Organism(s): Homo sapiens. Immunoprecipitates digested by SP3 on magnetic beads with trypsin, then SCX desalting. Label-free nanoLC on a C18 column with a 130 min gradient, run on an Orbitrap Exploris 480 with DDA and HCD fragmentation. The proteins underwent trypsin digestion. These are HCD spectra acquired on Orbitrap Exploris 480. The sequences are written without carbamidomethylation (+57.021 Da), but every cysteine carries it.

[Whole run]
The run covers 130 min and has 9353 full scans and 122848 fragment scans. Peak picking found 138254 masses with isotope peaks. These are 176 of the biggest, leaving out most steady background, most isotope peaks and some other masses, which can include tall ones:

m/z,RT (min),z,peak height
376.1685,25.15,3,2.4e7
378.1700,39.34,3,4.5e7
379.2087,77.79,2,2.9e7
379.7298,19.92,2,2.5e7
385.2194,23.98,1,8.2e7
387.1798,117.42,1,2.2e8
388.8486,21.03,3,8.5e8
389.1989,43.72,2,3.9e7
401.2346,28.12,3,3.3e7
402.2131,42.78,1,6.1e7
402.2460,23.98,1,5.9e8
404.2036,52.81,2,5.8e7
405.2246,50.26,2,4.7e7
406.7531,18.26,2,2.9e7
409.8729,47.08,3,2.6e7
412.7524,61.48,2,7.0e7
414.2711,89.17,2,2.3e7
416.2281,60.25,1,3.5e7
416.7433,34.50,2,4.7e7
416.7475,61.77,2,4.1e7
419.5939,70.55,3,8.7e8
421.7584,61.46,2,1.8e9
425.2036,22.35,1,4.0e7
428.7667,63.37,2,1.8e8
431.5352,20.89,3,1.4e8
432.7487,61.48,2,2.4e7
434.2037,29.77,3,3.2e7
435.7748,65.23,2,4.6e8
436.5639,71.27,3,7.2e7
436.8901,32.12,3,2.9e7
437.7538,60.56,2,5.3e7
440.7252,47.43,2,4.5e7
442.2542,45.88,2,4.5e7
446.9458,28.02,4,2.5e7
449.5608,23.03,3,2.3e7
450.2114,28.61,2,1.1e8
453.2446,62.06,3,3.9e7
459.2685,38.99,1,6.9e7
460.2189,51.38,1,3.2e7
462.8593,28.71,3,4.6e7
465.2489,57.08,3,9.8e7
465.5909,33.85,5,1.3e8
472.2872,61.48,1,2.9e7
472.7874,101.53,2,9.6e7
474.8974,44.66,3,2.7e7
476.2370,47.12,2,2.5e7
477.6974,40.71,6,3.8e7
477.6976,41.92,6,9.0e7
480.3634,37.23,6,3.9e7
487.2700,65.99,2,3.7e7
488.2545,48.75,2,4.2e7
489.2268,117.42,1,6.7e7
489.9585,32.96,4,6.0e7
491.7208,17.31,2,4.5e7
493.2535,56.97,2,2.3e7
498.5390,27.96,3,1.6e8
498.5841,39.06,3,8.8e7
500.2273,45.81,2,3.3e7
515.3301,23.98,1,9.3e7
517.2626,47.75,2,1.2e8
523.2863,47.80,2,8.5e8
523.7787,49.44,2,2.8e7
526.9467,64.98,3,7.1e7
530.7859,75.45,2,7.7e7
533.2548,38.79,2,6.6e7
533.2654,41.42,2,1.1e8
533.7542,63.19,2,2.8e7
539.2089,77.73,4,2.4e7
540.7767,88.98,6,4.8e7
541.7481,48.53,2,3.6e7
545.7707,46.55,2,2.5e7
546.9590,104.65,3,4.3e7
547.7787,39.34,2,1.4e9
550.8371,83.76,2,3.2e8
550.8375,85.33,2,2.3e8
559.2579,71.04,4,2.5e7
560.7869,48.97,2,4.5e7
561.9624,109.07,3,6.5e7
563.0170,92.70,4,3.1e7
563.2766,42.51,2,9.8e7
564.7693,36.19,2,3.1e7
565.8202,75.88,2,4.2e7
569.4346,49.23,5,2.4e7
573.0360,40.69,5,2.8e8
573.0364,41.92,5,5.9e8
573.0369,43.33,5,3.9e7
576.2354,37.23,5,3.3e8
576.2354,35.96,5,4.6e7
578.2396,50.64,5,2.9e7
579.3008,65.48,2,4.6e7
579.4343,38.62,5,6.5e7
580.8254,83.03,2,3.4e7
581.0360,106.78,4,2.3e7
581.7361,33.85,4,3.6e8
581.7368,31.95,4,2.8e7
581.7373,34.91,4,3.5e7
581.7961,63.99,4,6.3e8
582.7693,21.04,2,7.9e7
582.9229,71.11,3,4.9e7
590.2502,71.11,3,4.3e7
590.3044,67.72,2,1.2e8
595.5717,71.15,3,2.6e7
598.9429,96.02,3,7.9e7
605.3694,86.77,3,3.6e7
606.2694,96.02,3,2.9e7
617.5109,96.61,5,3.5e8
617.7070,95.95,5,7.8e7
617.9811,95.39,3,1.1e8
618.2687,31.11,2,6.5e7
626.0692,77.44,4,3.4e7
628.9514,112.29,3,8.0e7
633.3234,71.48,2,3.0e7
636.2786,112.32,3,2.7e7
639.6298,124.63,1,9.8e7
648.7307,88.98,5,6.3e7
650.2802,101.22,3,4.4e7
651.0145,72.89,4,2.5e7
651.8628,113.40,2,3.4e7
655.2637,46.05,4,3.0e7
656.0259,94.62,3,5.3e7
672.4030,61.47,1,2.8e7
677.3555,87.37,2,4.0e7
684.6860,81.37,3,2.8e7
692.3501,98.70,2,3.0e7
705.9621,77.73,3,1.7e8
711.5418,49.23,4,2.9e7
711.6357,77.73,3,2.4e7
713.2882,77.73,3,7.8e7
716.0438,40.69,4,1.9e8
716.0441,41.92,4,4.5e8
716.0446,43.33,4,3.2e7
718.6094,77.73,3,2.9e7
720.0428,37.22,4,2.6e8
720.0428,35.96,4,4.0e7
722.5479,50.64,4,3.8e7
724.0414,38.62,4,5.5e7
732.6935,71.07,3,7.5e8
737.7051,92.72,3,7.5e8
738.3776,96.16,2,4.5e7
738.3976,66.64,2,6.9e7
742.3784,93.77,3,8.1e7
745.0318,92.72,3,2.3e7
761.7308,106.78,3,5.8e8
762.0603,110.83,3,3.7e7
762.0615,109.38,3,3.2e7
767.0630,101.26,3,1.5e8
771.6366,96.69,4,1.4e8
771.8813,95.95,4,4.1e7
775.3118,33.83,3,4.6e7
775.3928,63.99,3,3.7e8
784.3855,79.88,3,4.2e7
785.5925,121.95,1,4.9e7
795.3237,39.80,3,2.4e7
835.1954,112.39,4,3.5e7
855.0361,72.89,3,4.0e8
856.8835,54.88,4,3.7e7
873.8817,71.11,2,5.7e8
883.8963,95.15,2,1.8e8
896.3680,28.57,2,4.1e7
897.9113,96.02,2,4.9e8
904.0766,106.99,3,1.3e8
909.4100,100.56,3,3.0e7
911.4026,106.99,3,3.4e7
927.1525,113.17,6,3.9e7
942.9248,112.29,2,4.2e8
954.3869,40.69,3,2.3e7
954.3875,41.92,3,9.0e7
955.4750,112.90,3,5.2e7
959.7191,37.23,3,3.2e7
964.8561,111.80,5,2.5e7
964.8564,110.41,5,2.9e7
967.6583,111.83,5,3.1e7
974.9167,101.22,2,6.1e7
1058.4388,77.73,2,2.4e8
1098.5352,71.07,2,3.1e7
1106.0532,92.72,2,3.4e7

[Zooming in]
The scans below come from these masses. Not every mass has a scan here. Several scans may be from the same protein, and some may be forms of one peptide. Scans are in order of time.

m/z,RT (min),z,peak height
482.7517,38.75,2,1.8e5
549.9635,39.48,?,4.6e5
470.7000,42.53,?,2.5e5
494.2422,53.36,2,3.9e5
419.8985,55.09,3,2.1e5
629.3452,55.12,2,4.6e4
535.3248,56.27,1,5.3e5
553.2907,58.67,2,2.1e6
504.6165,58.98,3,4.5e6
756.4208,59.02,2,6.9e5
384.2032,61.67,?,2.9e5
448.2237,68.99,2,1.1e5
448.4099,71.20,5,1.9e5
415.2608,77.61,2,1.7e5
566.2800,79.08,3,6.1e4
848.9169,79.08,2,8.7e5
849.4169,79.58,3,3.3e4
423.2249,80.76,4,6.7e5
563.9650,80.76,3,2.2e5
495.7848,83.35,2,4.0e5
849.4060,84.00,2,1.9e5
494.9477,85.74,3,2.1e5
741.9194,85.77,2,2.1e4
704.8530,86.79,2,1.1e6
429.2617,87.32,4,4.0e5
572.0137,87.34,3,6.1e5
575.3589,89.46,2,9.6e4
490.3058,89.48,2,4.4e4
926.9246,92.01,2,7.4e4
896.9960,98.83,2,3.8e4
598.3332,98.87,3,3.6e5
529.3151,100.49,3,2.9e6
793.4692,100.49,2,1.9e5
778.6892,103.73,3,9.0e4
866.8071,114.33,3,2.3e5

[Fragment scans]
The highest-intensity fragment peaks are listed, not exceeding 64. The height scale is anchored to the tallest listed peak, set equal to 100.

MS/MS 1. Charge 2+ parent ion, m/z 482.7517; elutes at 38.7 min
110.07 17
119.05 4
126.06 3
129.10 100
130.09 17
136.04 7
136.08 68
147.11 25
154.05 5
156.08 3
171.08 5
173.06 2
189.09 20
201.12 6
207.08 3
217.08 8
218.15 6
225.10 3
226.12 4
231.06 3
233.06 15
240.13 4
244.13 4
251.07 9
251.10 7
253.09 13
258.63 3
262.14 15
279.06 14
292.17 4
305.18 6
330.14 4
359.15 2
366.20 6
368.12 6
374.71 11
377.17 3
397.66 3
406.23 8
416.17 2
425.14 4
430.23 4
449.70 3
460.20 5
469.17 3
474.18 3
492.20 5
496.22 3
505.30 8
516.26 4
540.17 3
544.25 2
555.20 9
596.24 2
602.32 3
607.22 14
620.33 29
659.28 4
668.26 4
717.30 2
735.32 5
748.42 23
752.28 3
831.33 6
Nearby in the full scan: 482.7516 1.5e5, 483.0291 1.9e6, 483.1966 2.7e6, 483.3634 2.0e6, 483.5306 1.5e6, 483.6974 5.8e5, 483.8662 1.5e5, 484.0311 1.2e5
Interpreted peaks:
y1 +K	147.11
y2 +A	218.15
y3 +S	305.18
y4 +T	406.23
y5 +V	505.30
y6 +D	620.33
y7 +K	748.42
y7²⁺	374.71
b2 +SE	217.08
b4 +KD	460.20
y1-H2O	129.10
y1-NH3	130.09
y2-NH3	201.12
y6-H2O	602.32
y7-NH3²⁺	366.20
y8-H2O²⁺	430.23
a2	189.09
Top hit: SEKDVTSAK (confidence 0.99)
Source protein: Leucine-rich PPR motif-containing protein, mitochondrial (LRPPRC, P42704)

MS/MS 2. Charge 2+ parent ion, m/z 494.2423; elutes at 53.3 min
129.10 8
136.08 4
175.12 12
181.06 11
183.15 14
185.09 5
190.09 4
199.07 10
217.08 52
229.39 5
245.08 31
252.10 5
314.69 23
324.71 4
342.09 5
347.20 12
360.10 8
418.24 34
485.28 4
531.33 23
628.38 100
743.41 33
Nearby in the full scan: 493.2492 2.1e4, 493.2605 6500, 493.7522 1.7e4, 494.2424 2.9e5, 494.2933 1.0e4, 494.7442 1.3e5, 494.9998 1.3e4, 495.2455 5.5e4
Interpreted peaks:
y1 +R	175.12
y3 +AT	347.20
y4 +A	418.24
y5 +L	531.33
y6 +P	628.38
y6²⁺	314.69
y7 +D	743.41
b2 +DE	245.08
b3 +D	360.10
b3-H2O	342.09
a2	217.08
Top hit: DEDPLAATR (confidence 0.99)
Source protein: tRNA methyltransferase 10 homolog C (TRMT10C, Q7L0Y3)

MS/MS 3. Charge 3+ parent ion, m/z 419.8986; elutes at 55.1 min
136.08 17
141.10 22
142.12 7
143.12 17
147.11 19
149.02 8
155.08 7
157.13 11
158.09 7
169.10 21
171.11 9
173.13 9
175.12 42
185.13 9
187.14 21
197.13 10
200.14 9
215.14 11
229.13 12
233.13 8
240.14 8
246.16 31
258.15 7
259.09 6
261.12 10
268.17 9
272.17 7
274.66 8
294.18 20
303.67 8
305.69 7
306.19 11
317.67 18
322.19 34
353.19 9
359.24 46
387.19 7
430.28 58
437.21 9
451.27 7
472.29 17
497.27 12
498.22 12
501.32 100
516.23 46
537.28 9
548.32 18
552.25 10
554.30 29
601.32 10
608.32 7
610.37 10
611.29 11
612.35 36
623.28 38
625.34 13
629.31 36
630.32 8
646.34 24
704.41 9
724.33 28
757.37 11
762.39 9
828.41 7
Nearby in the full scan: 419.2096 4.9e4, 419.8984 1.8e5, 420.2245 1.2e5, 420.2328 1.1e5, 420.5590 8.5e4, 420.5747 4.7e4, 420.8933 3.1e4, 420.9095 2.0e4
Interpreted peaks:
y1 +R	175.12
y2 +A	246.16
y3 +L	359.24
y4 +A	430.28
y5 +A	501.32
b2 +KE	258.15
b3 +E	387.19
b4 +E	516.23
b5 +L	629.31
b6 +Q	757.37
b7 +A	828.41
y1-NH3	158.09
y2-NH3	229.13
y6-NH3	612.35
b2-H2O	240.14
b4-H2O	498.22
a5	601.32
internal-AL-CO	157.13
internal-AL	185.13
internal-EE	259.09
Top hit: KEEELQAALAR (confidence 0.99)
Source protein: Myosin-9 (MYH9, P35579) (or a close relative)

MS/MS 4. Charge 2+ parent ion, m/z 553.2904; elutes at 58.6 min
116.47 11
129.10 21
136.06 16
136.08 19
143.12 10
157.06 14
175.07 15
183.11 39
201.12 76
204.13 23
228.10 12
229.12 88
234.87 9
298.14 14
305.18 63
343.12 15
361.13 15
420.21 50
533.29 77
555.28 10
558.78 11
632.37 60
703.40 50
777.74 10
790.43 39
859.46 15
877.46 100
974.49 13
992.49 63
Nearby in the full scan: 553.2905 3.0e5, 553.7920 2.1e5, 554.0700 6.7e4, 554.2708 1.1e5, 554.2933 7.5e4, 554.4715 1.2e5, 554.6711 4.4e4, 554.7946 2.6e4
Interpreted peaks:
y2 +GK	204.13
y3 +T	305.18
y4 +D	420.21
y5 +L	533.29
y6 +V	632.37
y7 +A	703.40
y8 +S	790.43
y9 +S	877.46
y10 +D	992.49
b2 +LD	229.12
y1-H2O	129.10
y9-H2O	859.46
y10-H2O	974.49
b3-H2O	298.14
b6-H2O	555.28
a2	201.12
internal-SS-H2O	157.06
internal-SS	175.07
internal-DSSA	361.13
Top hit: LDSSAVLDTGK (confidence 0.99)
Source protein: Leucine-rich PPR motif-containing protein, mitochondrial (LRPPRC, P42704)

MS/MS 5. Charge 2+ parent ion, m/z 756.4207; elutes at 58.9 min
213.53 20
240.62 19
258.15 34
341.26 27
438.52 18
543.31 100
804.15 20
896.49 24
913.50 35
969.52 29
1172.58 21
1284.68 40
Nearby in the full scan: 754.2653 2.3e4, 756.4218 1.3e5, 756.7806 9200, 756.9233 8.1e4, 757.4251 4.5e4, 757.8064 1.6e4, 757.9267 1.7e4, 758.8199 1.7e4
Interpreted peaks:
y5	543.31
y8 +QLE	913.50
y11 +IEE	1284.68
b3 +KVI	341.26
b8	969.52
y2-H2O	258.15
y8-NH3	896.49
Top hit: KVIEEQLEPAVEK (confidence 0.90)
Source protein: Leucine-rich PPR motif-containing protein, mitochondrial (LRPPRC, P42704)

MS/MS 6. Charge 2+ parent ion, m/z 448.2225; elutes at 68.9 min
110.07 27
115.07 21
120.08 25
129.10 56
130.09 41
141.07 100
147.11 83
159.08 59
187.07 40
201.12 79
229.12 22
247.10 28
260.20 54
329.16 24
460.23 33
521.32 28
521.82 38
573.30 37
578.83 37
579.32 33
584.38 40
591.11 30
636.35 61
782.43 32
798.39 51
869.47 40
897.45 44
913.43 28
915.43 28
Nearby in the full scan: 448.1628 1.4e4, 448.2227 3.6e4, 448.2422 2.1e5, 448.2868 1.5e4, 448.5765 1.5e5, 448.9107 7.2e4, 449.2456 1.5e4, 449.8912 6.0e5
Interpreted peaks: nothing assigned
Top hit: unknown

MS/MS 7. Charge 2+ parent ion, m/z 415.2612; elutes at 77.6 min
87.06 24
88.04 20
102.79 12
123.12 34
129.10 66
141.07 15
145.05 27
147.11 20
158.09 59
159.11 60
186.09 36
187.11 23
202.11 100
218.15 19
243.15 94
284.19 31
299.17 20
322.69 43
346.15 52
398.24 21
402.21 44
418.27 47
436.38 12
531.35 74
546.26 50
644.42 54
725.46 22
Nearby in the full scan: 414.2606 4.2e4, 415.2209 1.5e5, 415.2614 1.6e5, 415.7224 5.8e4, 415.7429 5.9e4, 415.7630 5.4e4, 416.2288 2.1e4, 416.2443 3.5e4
Interpreted peaks:
y1 +K	147.11
y2 +A	218.15
y4 +SL	418.27
y5 +L	531.35
b2 +NA	186.09
b3 +L	299.17
y1-H2O	129.10
a1	87.06
a2	158.09
Top hit: NALLSLAK (confidence 0.85)
Source protein: Annexin A1 (ANXA1, P04083)

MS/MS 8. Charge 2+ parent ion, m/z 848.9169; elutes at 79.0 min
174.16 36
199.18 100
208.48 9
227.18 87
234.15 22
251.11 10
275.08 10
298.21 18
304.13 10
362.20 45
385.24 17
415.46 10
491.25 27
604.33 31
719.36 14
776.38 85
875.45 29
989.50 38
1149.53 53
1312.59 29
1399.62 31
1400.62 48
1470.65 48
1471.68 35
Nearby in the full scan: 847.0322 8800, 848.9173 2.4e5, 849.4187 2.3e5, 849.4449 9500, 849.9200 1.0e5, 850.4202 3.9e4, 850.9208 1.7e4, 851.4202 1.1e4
Interpreted peaks:
y2 +SK	234.15
y4 +GA	362.20
y5 +E	491.25
y6 +I	604.33
y7 +D	719.36
y8 +G	776.38
y9 +V	875.45
y10 +N	989.50
y11 +C	1149.53
y12 +Y	1312.59
y13 +S	1399.62
y14 +A	1470.65
b2 +LI	227.18
b3 +A	298.21
b4 +S	385.24
a2	199.18
internal-CN	275.08
y13 iso1	1400.62
Top hit: LIASYCNVGDIEGASK (confidence 0.99)
Source protein: Leucine-rich PPR motif-containing protein, mitochondrial (LRPPRC, P42704)

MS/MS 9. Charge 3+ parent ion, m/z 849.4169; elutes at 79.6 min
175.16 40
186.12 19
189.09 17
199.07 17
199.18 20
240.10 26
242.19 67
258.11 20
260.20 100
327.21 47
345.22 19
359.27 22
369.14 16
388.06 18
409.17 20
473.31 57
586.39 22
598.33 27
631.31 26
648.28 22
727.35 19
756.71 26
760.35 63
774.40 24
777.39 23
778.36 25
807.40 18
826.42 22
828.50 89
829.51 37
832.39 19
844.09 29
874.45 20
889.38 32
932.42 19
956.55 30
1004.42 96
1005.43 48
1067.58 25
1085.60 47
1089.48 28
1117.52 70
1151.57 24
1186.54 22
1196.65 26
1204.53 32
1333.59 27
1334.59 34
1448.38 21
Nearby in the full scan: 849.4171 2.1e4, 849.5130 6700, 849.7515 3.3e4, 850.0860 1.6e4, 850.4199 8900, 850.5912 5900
Interpreted peaks:
y2 +LK	260.20
y3 +V	359.27
y4 +N	473.31
y5 +L	586.39
y7 +NQ	828.50
y8 +Q	956.55
y9 +E	1085.60
b6	631.31
b7 +E	760.35
b8 +E	889.38
b9 +D	1004.42
b10 +L	1117.52
b11 +S	1204.53
b12 +E	1333.59
y2-H2O	242.19
y9-H2O	1067.58
y10-NH3	1196.65
y10-H2O²⁺	598.33
b11-H2O	1186.54
internal-ST	189.09
internal-EQ-H2O	240.10
internal-EQ	258.11
b12 iso1	1334.59
Top hit: KDSTQAEEDLSEQEQNQLNVLK (confidence 0.99)
Source protein: Nitric oxide-associated protein 1 (NOA1, Q8NC60)

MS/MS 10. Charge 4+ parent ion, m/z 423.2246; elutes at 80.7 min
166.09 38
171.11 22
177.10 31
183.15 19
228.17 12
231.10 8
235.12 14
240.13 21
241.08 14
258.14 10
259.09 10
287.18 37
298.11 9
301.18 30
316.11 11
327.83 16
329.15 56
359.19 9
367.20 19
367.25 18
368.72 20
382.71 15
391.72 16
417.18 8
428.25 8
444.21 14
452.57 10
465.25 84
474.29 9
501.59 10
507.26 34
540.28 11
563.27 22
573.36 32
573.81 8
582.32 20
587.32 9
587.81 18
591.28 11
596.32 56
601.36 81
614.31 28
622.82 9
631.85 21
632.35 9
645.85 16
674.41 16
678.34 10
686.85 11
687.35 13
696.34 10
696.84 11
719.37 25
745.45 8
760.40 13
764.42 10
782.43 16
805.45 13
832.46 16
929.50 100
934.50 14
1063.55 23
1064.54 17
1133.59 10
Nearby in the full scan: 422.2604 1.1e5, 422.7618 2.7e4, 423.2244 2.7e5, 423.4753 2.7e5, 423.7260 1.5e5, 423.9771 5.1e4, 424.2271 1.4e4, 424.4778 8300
Interpreted peaks:
y1 +F	166.09
y2 +Y	329.15
y4 +PH	563.27
y5 +R	719.37
y6 +I	832.46
y7 +P	929.50
y7²⁺	465.25
y9 +GF	1133.59
y11²⁺ +EE	696.34
y12²⁺ +K	760.40
y12³⁺	507.26
y13³⁺ +V	540.28
b2 +AV	171.11
b4 +KE	428.25
b6 +EG	614.31
y10-H2O²⁺	622.82
y11-H2O²⁺	687.35
internal-EEG-H2O	298.11
internal-EEG	316.11
internal-PIR	367.25
internal-KEEG	444.21
internal-PIRPH	601.36
internal-PIRPHY	764.42
y11²⁺ iso1	696.84
Top hit: AVKEEGFPIRPHYF (confidence 0.99)
Source protein: Leucine-rich PPR motif-containing protein, mitochondrial (LRPPRC, P42704)

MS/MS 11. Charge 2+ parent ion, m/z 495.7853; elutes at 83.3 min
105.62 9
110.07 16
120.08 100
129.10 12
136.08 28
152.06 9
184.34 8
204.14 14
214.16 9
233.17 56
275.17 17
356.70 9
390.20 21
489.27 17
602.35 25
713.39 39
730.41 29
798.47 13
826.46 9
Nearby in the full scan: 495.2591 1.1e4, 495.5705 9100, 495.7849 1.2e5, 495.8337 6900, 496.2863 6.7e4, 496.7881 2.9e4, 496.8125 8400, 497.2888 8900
Interpreted peaks:
y2 +GK	204.14
y3 +A	275.17
y4 +D	390.20
y5 +V	489.27
y6 +L	602.35
y7 +Q	730.41
y1-H2O	129.10
y7-NH3	713.39
y7-H2O²⁺	356.70
b8-H2O	826.46
a2	233.17
imm. F	120.08
Top hit: FLQLVDAGK (confidence 0.99)
Source protein: Leucine-rich PPR motif-containing protein, mitochondrial (LRPPRC, P42704)

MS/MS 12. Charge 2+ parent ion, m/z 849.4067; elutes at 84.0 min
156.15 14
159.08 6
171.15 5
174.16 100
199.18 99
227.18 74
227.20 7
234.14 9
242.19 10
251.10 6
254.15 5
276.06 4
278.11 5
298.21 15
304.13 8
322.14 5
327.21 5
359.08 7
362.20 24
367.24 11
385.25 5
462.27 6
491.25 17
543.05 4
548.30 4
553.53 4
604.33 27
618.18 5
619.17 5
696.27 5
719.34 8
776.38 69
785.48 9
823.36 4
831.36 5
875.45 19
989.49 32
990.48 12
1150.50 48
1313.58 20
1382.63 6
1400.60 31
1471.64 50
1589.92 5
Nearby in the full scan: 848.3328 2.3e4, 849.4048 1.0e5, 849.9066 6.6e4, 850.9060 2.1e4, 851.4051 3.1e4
Relative to scan 8, this peptide measures about 0.98 Da heavier. Recurring here: scan 8's b3, b4, y2, y4, y5, y6, y8 and y9. Shifted by that mass: scan 8's y10 to 990.48, y11 to 1150.50, y12 to 1313.58, y13 to 1400.60, y14 to 1471.64.
Interpreted peaks:
y2 +SK	234.14
y4 +GA	362.20
y5 +E	491.25
y6 +I	604.33
y8 +GD	776.38
y9 +V	875.45
y10 +N[Deamidated]	990.48
y11 +C	1150.50
y12 +Y	1313.58
y13 +S	1400.60
y14 +A	1471.64
b2 +LI	227.18
b3 +A	298.21
b4 +S	385.25
b5 +Y	548.30
b7 +CN[Deamidated]	823.36
b4-H2O	367.24
a2	199.18
internal-AS	159.08
internal-SY	251.10
internal-ASY-H2O	304.13
internal-ASY	322.14
Top hit: LIASYCN[Deamidated]VGDIEGASK (confidence 0.99)
Source protein: Leucine-rich PPR motif-containing protein, mitochondrial (LRPPRC, P42704)

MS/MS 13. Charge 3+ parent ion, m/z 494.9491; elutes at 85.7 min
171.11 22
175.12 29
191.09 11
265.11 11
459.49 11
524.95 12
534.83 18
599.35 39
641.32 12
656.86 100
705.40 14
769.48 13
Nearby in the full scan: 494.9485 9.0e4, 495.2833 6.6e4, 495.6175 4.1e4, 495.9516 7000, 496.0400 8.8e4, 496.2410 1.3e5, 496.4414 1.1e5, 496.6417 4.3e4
Interpreted peaks:
y1 +R	175.12
y6	769.48
y9²⁺ +SVL	534.83
y10²⁺ +E	599.35
y11²⁺ +D	656.86
b2 +AV	171.11
Top hit: AVDESVLLLRPDR (confidence 0.90)
Source protein: Alpha-2-macroglobulin-like protein 1 (A2ML1, A8K2U0)

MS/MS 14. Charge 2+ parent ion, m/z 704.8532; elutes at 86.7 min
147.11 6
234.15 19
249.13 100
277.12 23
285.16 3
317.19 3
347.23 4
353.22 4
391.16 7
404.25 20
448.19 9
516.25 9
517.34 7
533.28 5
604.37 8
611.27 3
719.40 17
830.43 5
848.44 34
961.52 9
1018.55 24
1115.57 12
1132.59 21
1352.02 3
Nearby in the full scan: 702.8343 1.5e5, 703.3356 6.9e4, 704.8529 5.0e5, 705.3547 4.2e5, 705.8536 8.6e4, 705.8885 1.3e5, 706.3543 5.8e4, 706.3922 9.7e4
Interpreted peaks:
y1 +K	147.11
y2 +S	234.15
y3 +L	347.23
y4 +G	404.25
y5 +I	517.34
y6 +S	604.37
y7 +D	719.40
y8 +E	848.44
y9 +L	961.52
y10 +G	1018.55
y11 +N	1132.59
b2 +M[Dioxidation]L	277.12
b3 +N	391.16
b4 +G	448.19
y8-H2O	830.43
y11-NH3	1115.57
a2	249.13
internal-LNG	285.16
Top hit: M[Dioxidation]LNGLEDSIGLSK (confidence 0.85)
Source protein: Leucine-rich PPR motif-containing protein, mitochondrial (LRPPRC, P42704)

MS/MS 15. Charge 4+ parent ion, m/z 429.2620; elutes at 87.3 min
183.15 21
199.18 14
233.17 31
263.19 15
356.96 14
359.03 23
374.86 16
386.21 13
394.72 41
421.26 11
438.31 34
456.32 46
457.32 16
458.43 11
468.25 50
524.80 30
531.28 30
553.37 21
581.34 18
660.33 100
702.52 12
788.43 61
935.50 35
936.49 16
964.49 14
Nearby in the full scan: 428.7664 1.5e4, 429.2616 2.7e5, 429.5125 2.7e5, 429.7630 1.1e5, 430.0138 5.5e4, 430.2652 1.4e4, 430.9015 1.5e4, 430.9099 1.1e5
Interpreted peaks:
y4	531.28
y5 +E	660.33
y6 +K	788.43
y6²⁺	394.72
y7 +F	935.50
y7²⁺	468.25
y8²⁺ +I	524.80
y9²⁺ +I	581.34
b4	456.32
b5 +P	553.37
y6-NH3²⁺	386.21
b4-H2O	438.31
Top hit: KILTPIIFKEENLR (confidence 0.99)
Source protein: Small ribosomal subunit protein mS22 (MRPS22, P82650)

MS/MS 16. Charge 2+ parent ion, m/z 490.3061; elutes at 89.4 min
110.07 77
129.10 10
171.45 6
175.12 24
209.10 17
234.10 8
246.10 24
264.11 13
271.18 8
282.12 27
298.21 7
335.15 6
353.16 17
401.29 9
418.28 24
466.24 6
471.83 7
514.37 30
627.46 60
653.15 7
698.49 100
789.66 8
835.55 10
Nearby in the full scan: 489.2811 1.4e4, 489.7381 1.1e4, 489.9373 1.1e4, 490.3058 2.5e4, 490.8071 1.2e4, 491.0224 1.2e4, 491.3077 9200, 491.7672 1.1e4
Interpreted peaks:
y1 +R	175.12
y3 +LL	401.29
y4 +L	514.37
y5 +L	627.46
y6 +A	698.49
y7 +H	835.55
y7²⁺	418.28
b3 +GSH	282.12
b4 +A	353.16
b5 +L	466.24
y2-NH3	271.18
b3-H2O	264.11
b4-H2O	335.15
internal-HA	209.10
internal-ALL	298.21
imm. H	110.07
Top hit: GSHALLLLR (confidence 0.99)
Source protein: Leucine-rich PPR motif-containing protein, mitochondrial (LRPPRC, P42704)

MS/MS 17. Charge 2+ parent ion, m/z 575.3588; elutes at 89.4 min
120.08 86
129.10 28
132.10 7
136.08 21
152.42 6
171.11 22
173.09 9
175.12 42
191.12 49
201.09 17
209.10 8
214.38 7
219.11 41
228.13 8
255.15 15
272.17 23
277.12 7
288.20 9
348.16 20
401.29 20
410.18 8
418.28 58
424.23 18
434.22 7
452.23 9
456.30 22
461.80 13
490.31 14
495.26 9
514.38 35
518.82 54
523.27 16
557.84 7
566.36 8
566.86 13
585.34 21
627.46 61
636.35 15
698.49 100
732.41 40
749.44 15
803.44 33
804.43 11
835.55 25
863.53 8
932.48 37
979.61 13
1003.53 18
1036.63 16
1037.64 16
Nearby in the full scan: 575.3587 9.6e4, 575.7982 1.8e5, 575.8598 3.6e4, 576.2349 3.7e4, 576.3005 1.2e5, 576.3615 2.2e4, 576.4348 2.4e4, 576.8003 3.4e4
Relative to scan 16, this peptide measures about 170.11 Da heavier. The two peak together, so the shorter may have broken off the longer in the ion source. Recurring here: that scan's y1, y3, y4, y5, y6, y7 and y7²⁺. Shifted by that mass: scan 16's b3 to 452.23 (b5 here), b4 to 523.27 (b6 here), b5 to 636.35 (b7 here).
Interpreted peaks:
y1 +R	175.12
y2 +L	288.20
y3 +L	401.29
y4 +L	514.38
y5 +L	627.46
y6 +A	698.49
y7 +H	835.55
y7²⁺	418.28
y8²⁺ +S	461.80
y9 +G	979.61
y9²⁺	490.31
y10 +G	1036.63
y10²⁺	518.82
b2 +LG	171.11
b3 +G	228.13
b5 +SH	452.23
b6 +A	523.27
b7 +L	636.35
b8 +L	749.44
b5-H2O	434.22
a5	424.23
precursor-H2O²⁺	566.36
internal-HA	209.10
y10 iso1	1037.64
Top hit: LGGSHALLLLR (confidence 0.99)
Source protein: Leucine-rich PPR motif-containing protein, mitochondrial (LRPPRC, P42704)

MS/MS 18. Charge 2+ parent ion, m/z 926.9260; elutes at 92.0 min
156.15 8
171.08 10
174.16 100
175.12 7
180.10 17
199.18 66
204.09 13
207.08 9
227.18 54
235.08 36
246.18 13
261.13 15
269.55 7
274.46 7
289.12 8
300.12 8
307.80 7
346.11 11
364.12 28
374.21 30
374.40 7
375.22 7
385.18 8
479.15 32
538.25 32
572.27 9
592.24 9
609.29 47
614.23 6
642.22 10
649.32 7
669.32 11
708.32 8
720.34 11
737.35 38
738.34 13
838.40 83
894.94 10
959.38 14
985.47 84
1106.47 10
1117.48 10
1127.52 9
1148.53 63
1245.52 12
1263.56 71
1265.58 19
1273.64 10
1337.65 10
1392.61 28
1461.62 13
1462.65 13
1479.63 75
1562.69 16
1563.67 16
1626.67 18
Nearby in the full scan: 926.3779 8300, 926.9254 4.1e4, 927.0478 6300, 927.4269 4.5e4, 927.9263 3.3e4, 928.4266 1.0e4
Interpreted peaks:
y2 +VK	246.18
y3 +E	375.22
y4 +M[Dioxidation]	538.25
y5 +A	609.29
y6 +Q	737.35
y7 +T	838.40
y8 +F	985.47
y9 +Y	1148.53
y10 +D	1263.56
y11 +E	1392.61
y12 +S	1479.63
y13 +M[Oxidation]	1626.67
b2 +LL	227.18
b3 +M[Oxidation]	374.21
y12-H2O	1461.62
b5-H2O	572.27
a2	199.18
internal-M[Oxidation]S-CO	207.08
internal-M[Oxidation]S	235.08
internal-LM[Oxidation]	261.13
internal-M[Oxidation]SE-H2O	346.11
internal-M[Oxidation]SE	364.12
internal-M[Oxidation]SED	479.15
Top hit: LLM[Oxidation]SEDYFTQAM[Dioxidation]EVK (confidence 0.90)
Source protein: Leucine-rich PPR motif-containing protein, mitochondrial (LRPPRC, P42704)

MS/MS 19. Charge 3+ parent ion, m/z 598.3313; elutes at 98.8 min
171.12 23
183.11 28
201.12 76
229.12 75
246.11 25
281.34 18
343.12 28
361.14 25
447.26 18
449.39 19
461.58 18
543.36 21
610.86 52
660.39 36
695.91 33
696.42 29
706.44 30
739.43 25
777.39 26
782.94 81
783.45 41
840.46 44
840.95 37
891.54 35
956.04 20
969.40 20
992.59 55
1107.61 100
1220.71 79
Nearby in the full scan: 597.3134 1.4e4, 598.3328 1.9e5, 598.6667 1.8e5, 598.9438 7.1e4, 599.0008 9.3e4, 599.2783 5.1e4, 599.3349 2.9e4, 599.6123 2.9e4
Against scan 4, this peptide measures about 687.41 Da heavier. The peaks in common include that scan's b2. Shifted by that mass: that scan's y2 to 891.54 (y8 here), y3 to 992.59 (y9 here), y4 to 1107.61 (y10 here), y5 to 1220.71 (y11 here).
Interpreted peaks:
y5	543.36
y6 +Y	706.44
y8 +GK	891.54
y9 +T	992.59
y10 +D	1107.61
y11 +L	1220.71
y11²⁺	610.86
y12²⁺ +V	660.39
y13²⁺ +A	695.91
y14²⁺ +S	739.43
y15²⁺ +S	782.94
y16²⁺ +D	840.46
b2 +LD	229.12
a2	201.12
internal-AV	171.12
internal-SSA	246.11
internal-DSSA	361.14
Top hit: LDSSAVLDTGKYVGLVR (confidence 0.99)
Source protein: Leucine-rich PPR motif-containing protein, mitochondrial (LRPPRC, P42704)

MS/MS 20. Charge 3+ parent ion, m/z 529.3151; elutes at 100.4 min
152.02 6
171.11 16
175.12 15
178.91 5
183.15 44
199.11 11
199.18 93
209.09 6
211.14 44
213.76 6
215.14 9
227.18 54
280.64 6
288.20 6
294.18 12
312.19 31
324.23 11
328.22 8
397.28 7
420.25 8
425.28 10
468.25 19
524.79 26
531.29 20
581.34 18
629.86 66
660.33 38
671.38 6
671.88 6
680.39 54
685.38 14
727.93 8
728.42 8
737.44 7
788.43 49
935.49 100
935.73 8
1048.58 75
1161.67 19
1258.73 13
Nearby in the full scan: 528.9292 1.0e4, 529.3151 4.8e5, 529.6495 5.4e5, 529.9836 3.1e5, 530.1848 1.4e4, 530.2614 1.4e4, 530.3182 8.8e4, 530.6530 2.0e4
Against scan 15, the neutral mass is about 128.10 Da lighter. Recurring here: that scan's y4, y5, y6, y7, y7²⁺, y8²⁺ and y9²⁺. Moved by the same mass: that scan's b4 to 328.22 (b3 here), b5 to 425.28 (b4 here).
Interpreted peaks:
y1 +R	175.12
y2 +L	288.20
y4 +EN	531.29
y5 +E	660.33
y6 +K	788.43
y7 +F	935.49
y7²⁺	468.25
y8 +I	1048.58
y8²⁺	524.79
y9 +I	1161.67
y9²⁺	581.34
y10 +P	1258.73
y10²⁺	629.86
y10³⁺	420.25
y11²⁺ +T	680.39
b2 +IL	227.18
b3 +T	328.22
b4 +P	425.28
y11-H2O²⁺	671.38
y11-NH3²⁺	671.88
y12-H2O²⁺	727.93
y12-NH3²⁺	728.42
a2	199.18
a4	397.28
internal-TP-CO	171.11
internal-PI-CO	183.15
internal-TP	199.11
internal-PI	211.14
internal-LT	215.14
internal-LTP-H2O	294.18
internal-LTP	312.19
internal-PII	324.23
Top hit: ILTPIIFKEENLR (confidence 0.99)
Source protein: Small ribosomal subunit protein mS22 (MRPS22, P82650)

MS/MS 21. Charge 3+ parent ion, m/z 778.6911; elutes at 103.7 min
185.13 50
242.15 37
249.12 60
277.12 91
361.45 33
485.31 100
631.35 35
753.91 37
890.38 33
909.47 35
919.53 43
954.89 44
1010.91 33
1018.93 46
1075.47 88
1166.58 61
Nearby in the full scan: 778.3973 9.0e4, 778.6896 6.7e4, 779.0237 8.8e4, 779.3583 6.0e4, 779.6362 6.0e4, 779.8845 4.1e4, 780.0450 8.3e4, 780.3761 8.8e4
Interpreted peaks:
y6	631.35
y8 +MF	909.47
y16²⁺	890.38
y17²⁺ +E	954.89
y18²⁺ +Q	1018.93
y19²⁺ +L	1075.47
b2 +AI	185.13
internal-LQ	242.15
Top hit: AILQENGCLSDSDMFSQAGLR + a sodium ion in place of a proton (+21.982 Da) (site open) (confidence 0.40)
Source protein: Leucine-rich PPR motif-containing protein, mitochondrial (LRPPRC, P42704), if the peptide is right

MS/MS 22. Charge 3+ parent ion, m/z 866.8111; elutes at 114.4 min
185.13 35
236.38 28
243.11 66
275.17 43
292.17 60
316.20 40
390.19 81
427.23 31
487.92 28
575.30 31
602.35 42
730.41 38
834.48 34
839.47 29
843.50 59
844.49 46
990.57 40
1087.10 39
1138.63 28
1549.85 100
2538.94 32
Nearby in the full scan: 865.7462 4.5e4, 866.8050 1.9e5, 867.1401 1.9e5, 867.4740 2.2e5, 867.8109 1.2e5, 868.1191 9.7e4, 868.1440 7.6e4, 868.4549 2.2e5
Compared with scan 11, the neutral mass is about 1607.86 Da heavier. Recurring here: scan 11's y3, y4, y6 and y7.
Interpreted peaks:
y3 +AGK	275.17
y4 +D	390.19
y6 +LV	602.35
y7 +Q	730.41
y8 +L	843.50
y9 +F	990.57
y14	1549.85
y15²⁺ +K	839.47
b2 +LA	185.13
b4 +NQ	427.23
internal-NQ	243.11
internal-YK	292.17
Top hit: LANQFAIYKPVTDFFLQLVDAGK (confidence 0.90)
Source protein: Leucine-rich PPR motif-containing protein, mitochondrial (LRPPRC, P42704)

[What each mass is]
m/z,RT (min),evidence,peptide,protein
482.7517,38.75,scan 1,SEKDVTSAK,LRPPRC
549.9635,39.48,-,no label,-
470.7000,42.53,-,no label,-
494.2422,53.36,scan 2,DEDPLAATR,TRMT10C
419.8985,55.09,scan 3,KEEELQAALAR,MYH9 (or a close relative)
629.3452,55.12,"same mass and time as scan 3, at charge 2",KEEELQAALAR,MYH9 (or a close relative)
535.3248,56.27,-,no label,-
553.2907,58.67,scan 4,LDSSAVLDTGK,LRPPRC
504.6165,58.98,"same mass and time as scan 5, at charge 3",KVIEEQLEPAVEK,LRPPRC
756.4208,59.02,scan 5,KVIEEQLEPAVEK,LRPPRC
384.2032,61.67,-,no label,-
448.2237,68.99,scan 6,no label,-
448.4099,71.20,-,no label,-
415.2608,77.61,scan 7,NALLSLAK,ANXA1
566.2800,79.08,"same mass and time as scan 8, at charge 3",LIASYCNVGDIEGASK,LRPPRC
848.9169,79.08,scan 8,LIASYCNVGDIEGASK,LRPPRC
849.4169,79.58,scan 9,KDSTQAEEDLSEQEQNQLNVLK,NOA1
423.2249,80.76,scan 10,AVKEEGFPIRPHYF,LRPPRC
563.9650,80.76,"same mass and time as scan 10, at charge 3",AVKEEGFPIRPHYF,LRPPRC
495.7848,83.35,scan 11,FLQLVDAGK,LRPPRC
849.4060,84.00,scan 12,LIASYCN[Deamidated]VGDIEGASK,LRPPRC
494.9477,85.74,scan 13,AVDESVLLLRPDR,A2ML1
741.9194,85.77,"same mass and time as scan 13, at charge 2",AVDESVLLLRPDR,A2ML1
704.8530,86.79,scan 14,M[Dioxidation]LNGLEDSIGLSK,LRPPRC
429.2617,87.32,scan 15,KILTPIIFKEENLR,MRPS22
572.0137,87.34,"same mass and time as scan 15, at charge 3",KILTPIIFKEENLR,MRPS22
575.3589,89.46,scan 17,LGGSHALLLLR,LRPPRC
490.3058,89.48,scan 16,GSHALLLLR,LRPPRC
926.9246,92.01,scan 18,LLM[Oxidation]SEDYFTQAM[Dioxidation]EVK,LRPPRC
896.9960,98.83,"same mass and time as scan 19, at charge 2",LDSSAVLDTGKYVGLVR,LRPPRC
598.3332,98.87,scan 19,LDSSAVLDTGKYVGLVR,LRPPRC
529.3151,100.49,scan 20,ILTPIIFKEENLR,MRPS22
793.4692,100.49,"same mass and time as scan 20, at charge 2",ILTPIIFKEENLR,MRPS22
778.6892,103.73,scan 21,AILQENGCLSDSDMFSQAGLR with a sodium ion in place of a proton (+21.982 Da); the site is not settled (only a guess),"LRPPRC, if the peptide is right"
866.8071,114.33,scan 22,LANQFAIYKPVTDFFLQLVDAGK,LRPPRC

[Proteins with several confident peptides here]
- Scans 1, 4, 5, 8, 10, 11, 12, 14, 16, 17, 18, 19 and 22: 12 peptides of Leucine-rich PPR motif-containing protein, mitochondrial (LRPPRC, P42704). These scans cover residues 118-128, 203-218, 429-442, 740-756, 1076-1090, 1164-1176, 1224-1236, 1244-1266 and 1330-1338 of its 1394 residues. Scan 21 may belong here too.
- Scans 15 and 20: 2 peptides of Small ribosomal subunit protein mS22 (MRPS22, P82650). These scans cover residues 203-216 of its 360 residues.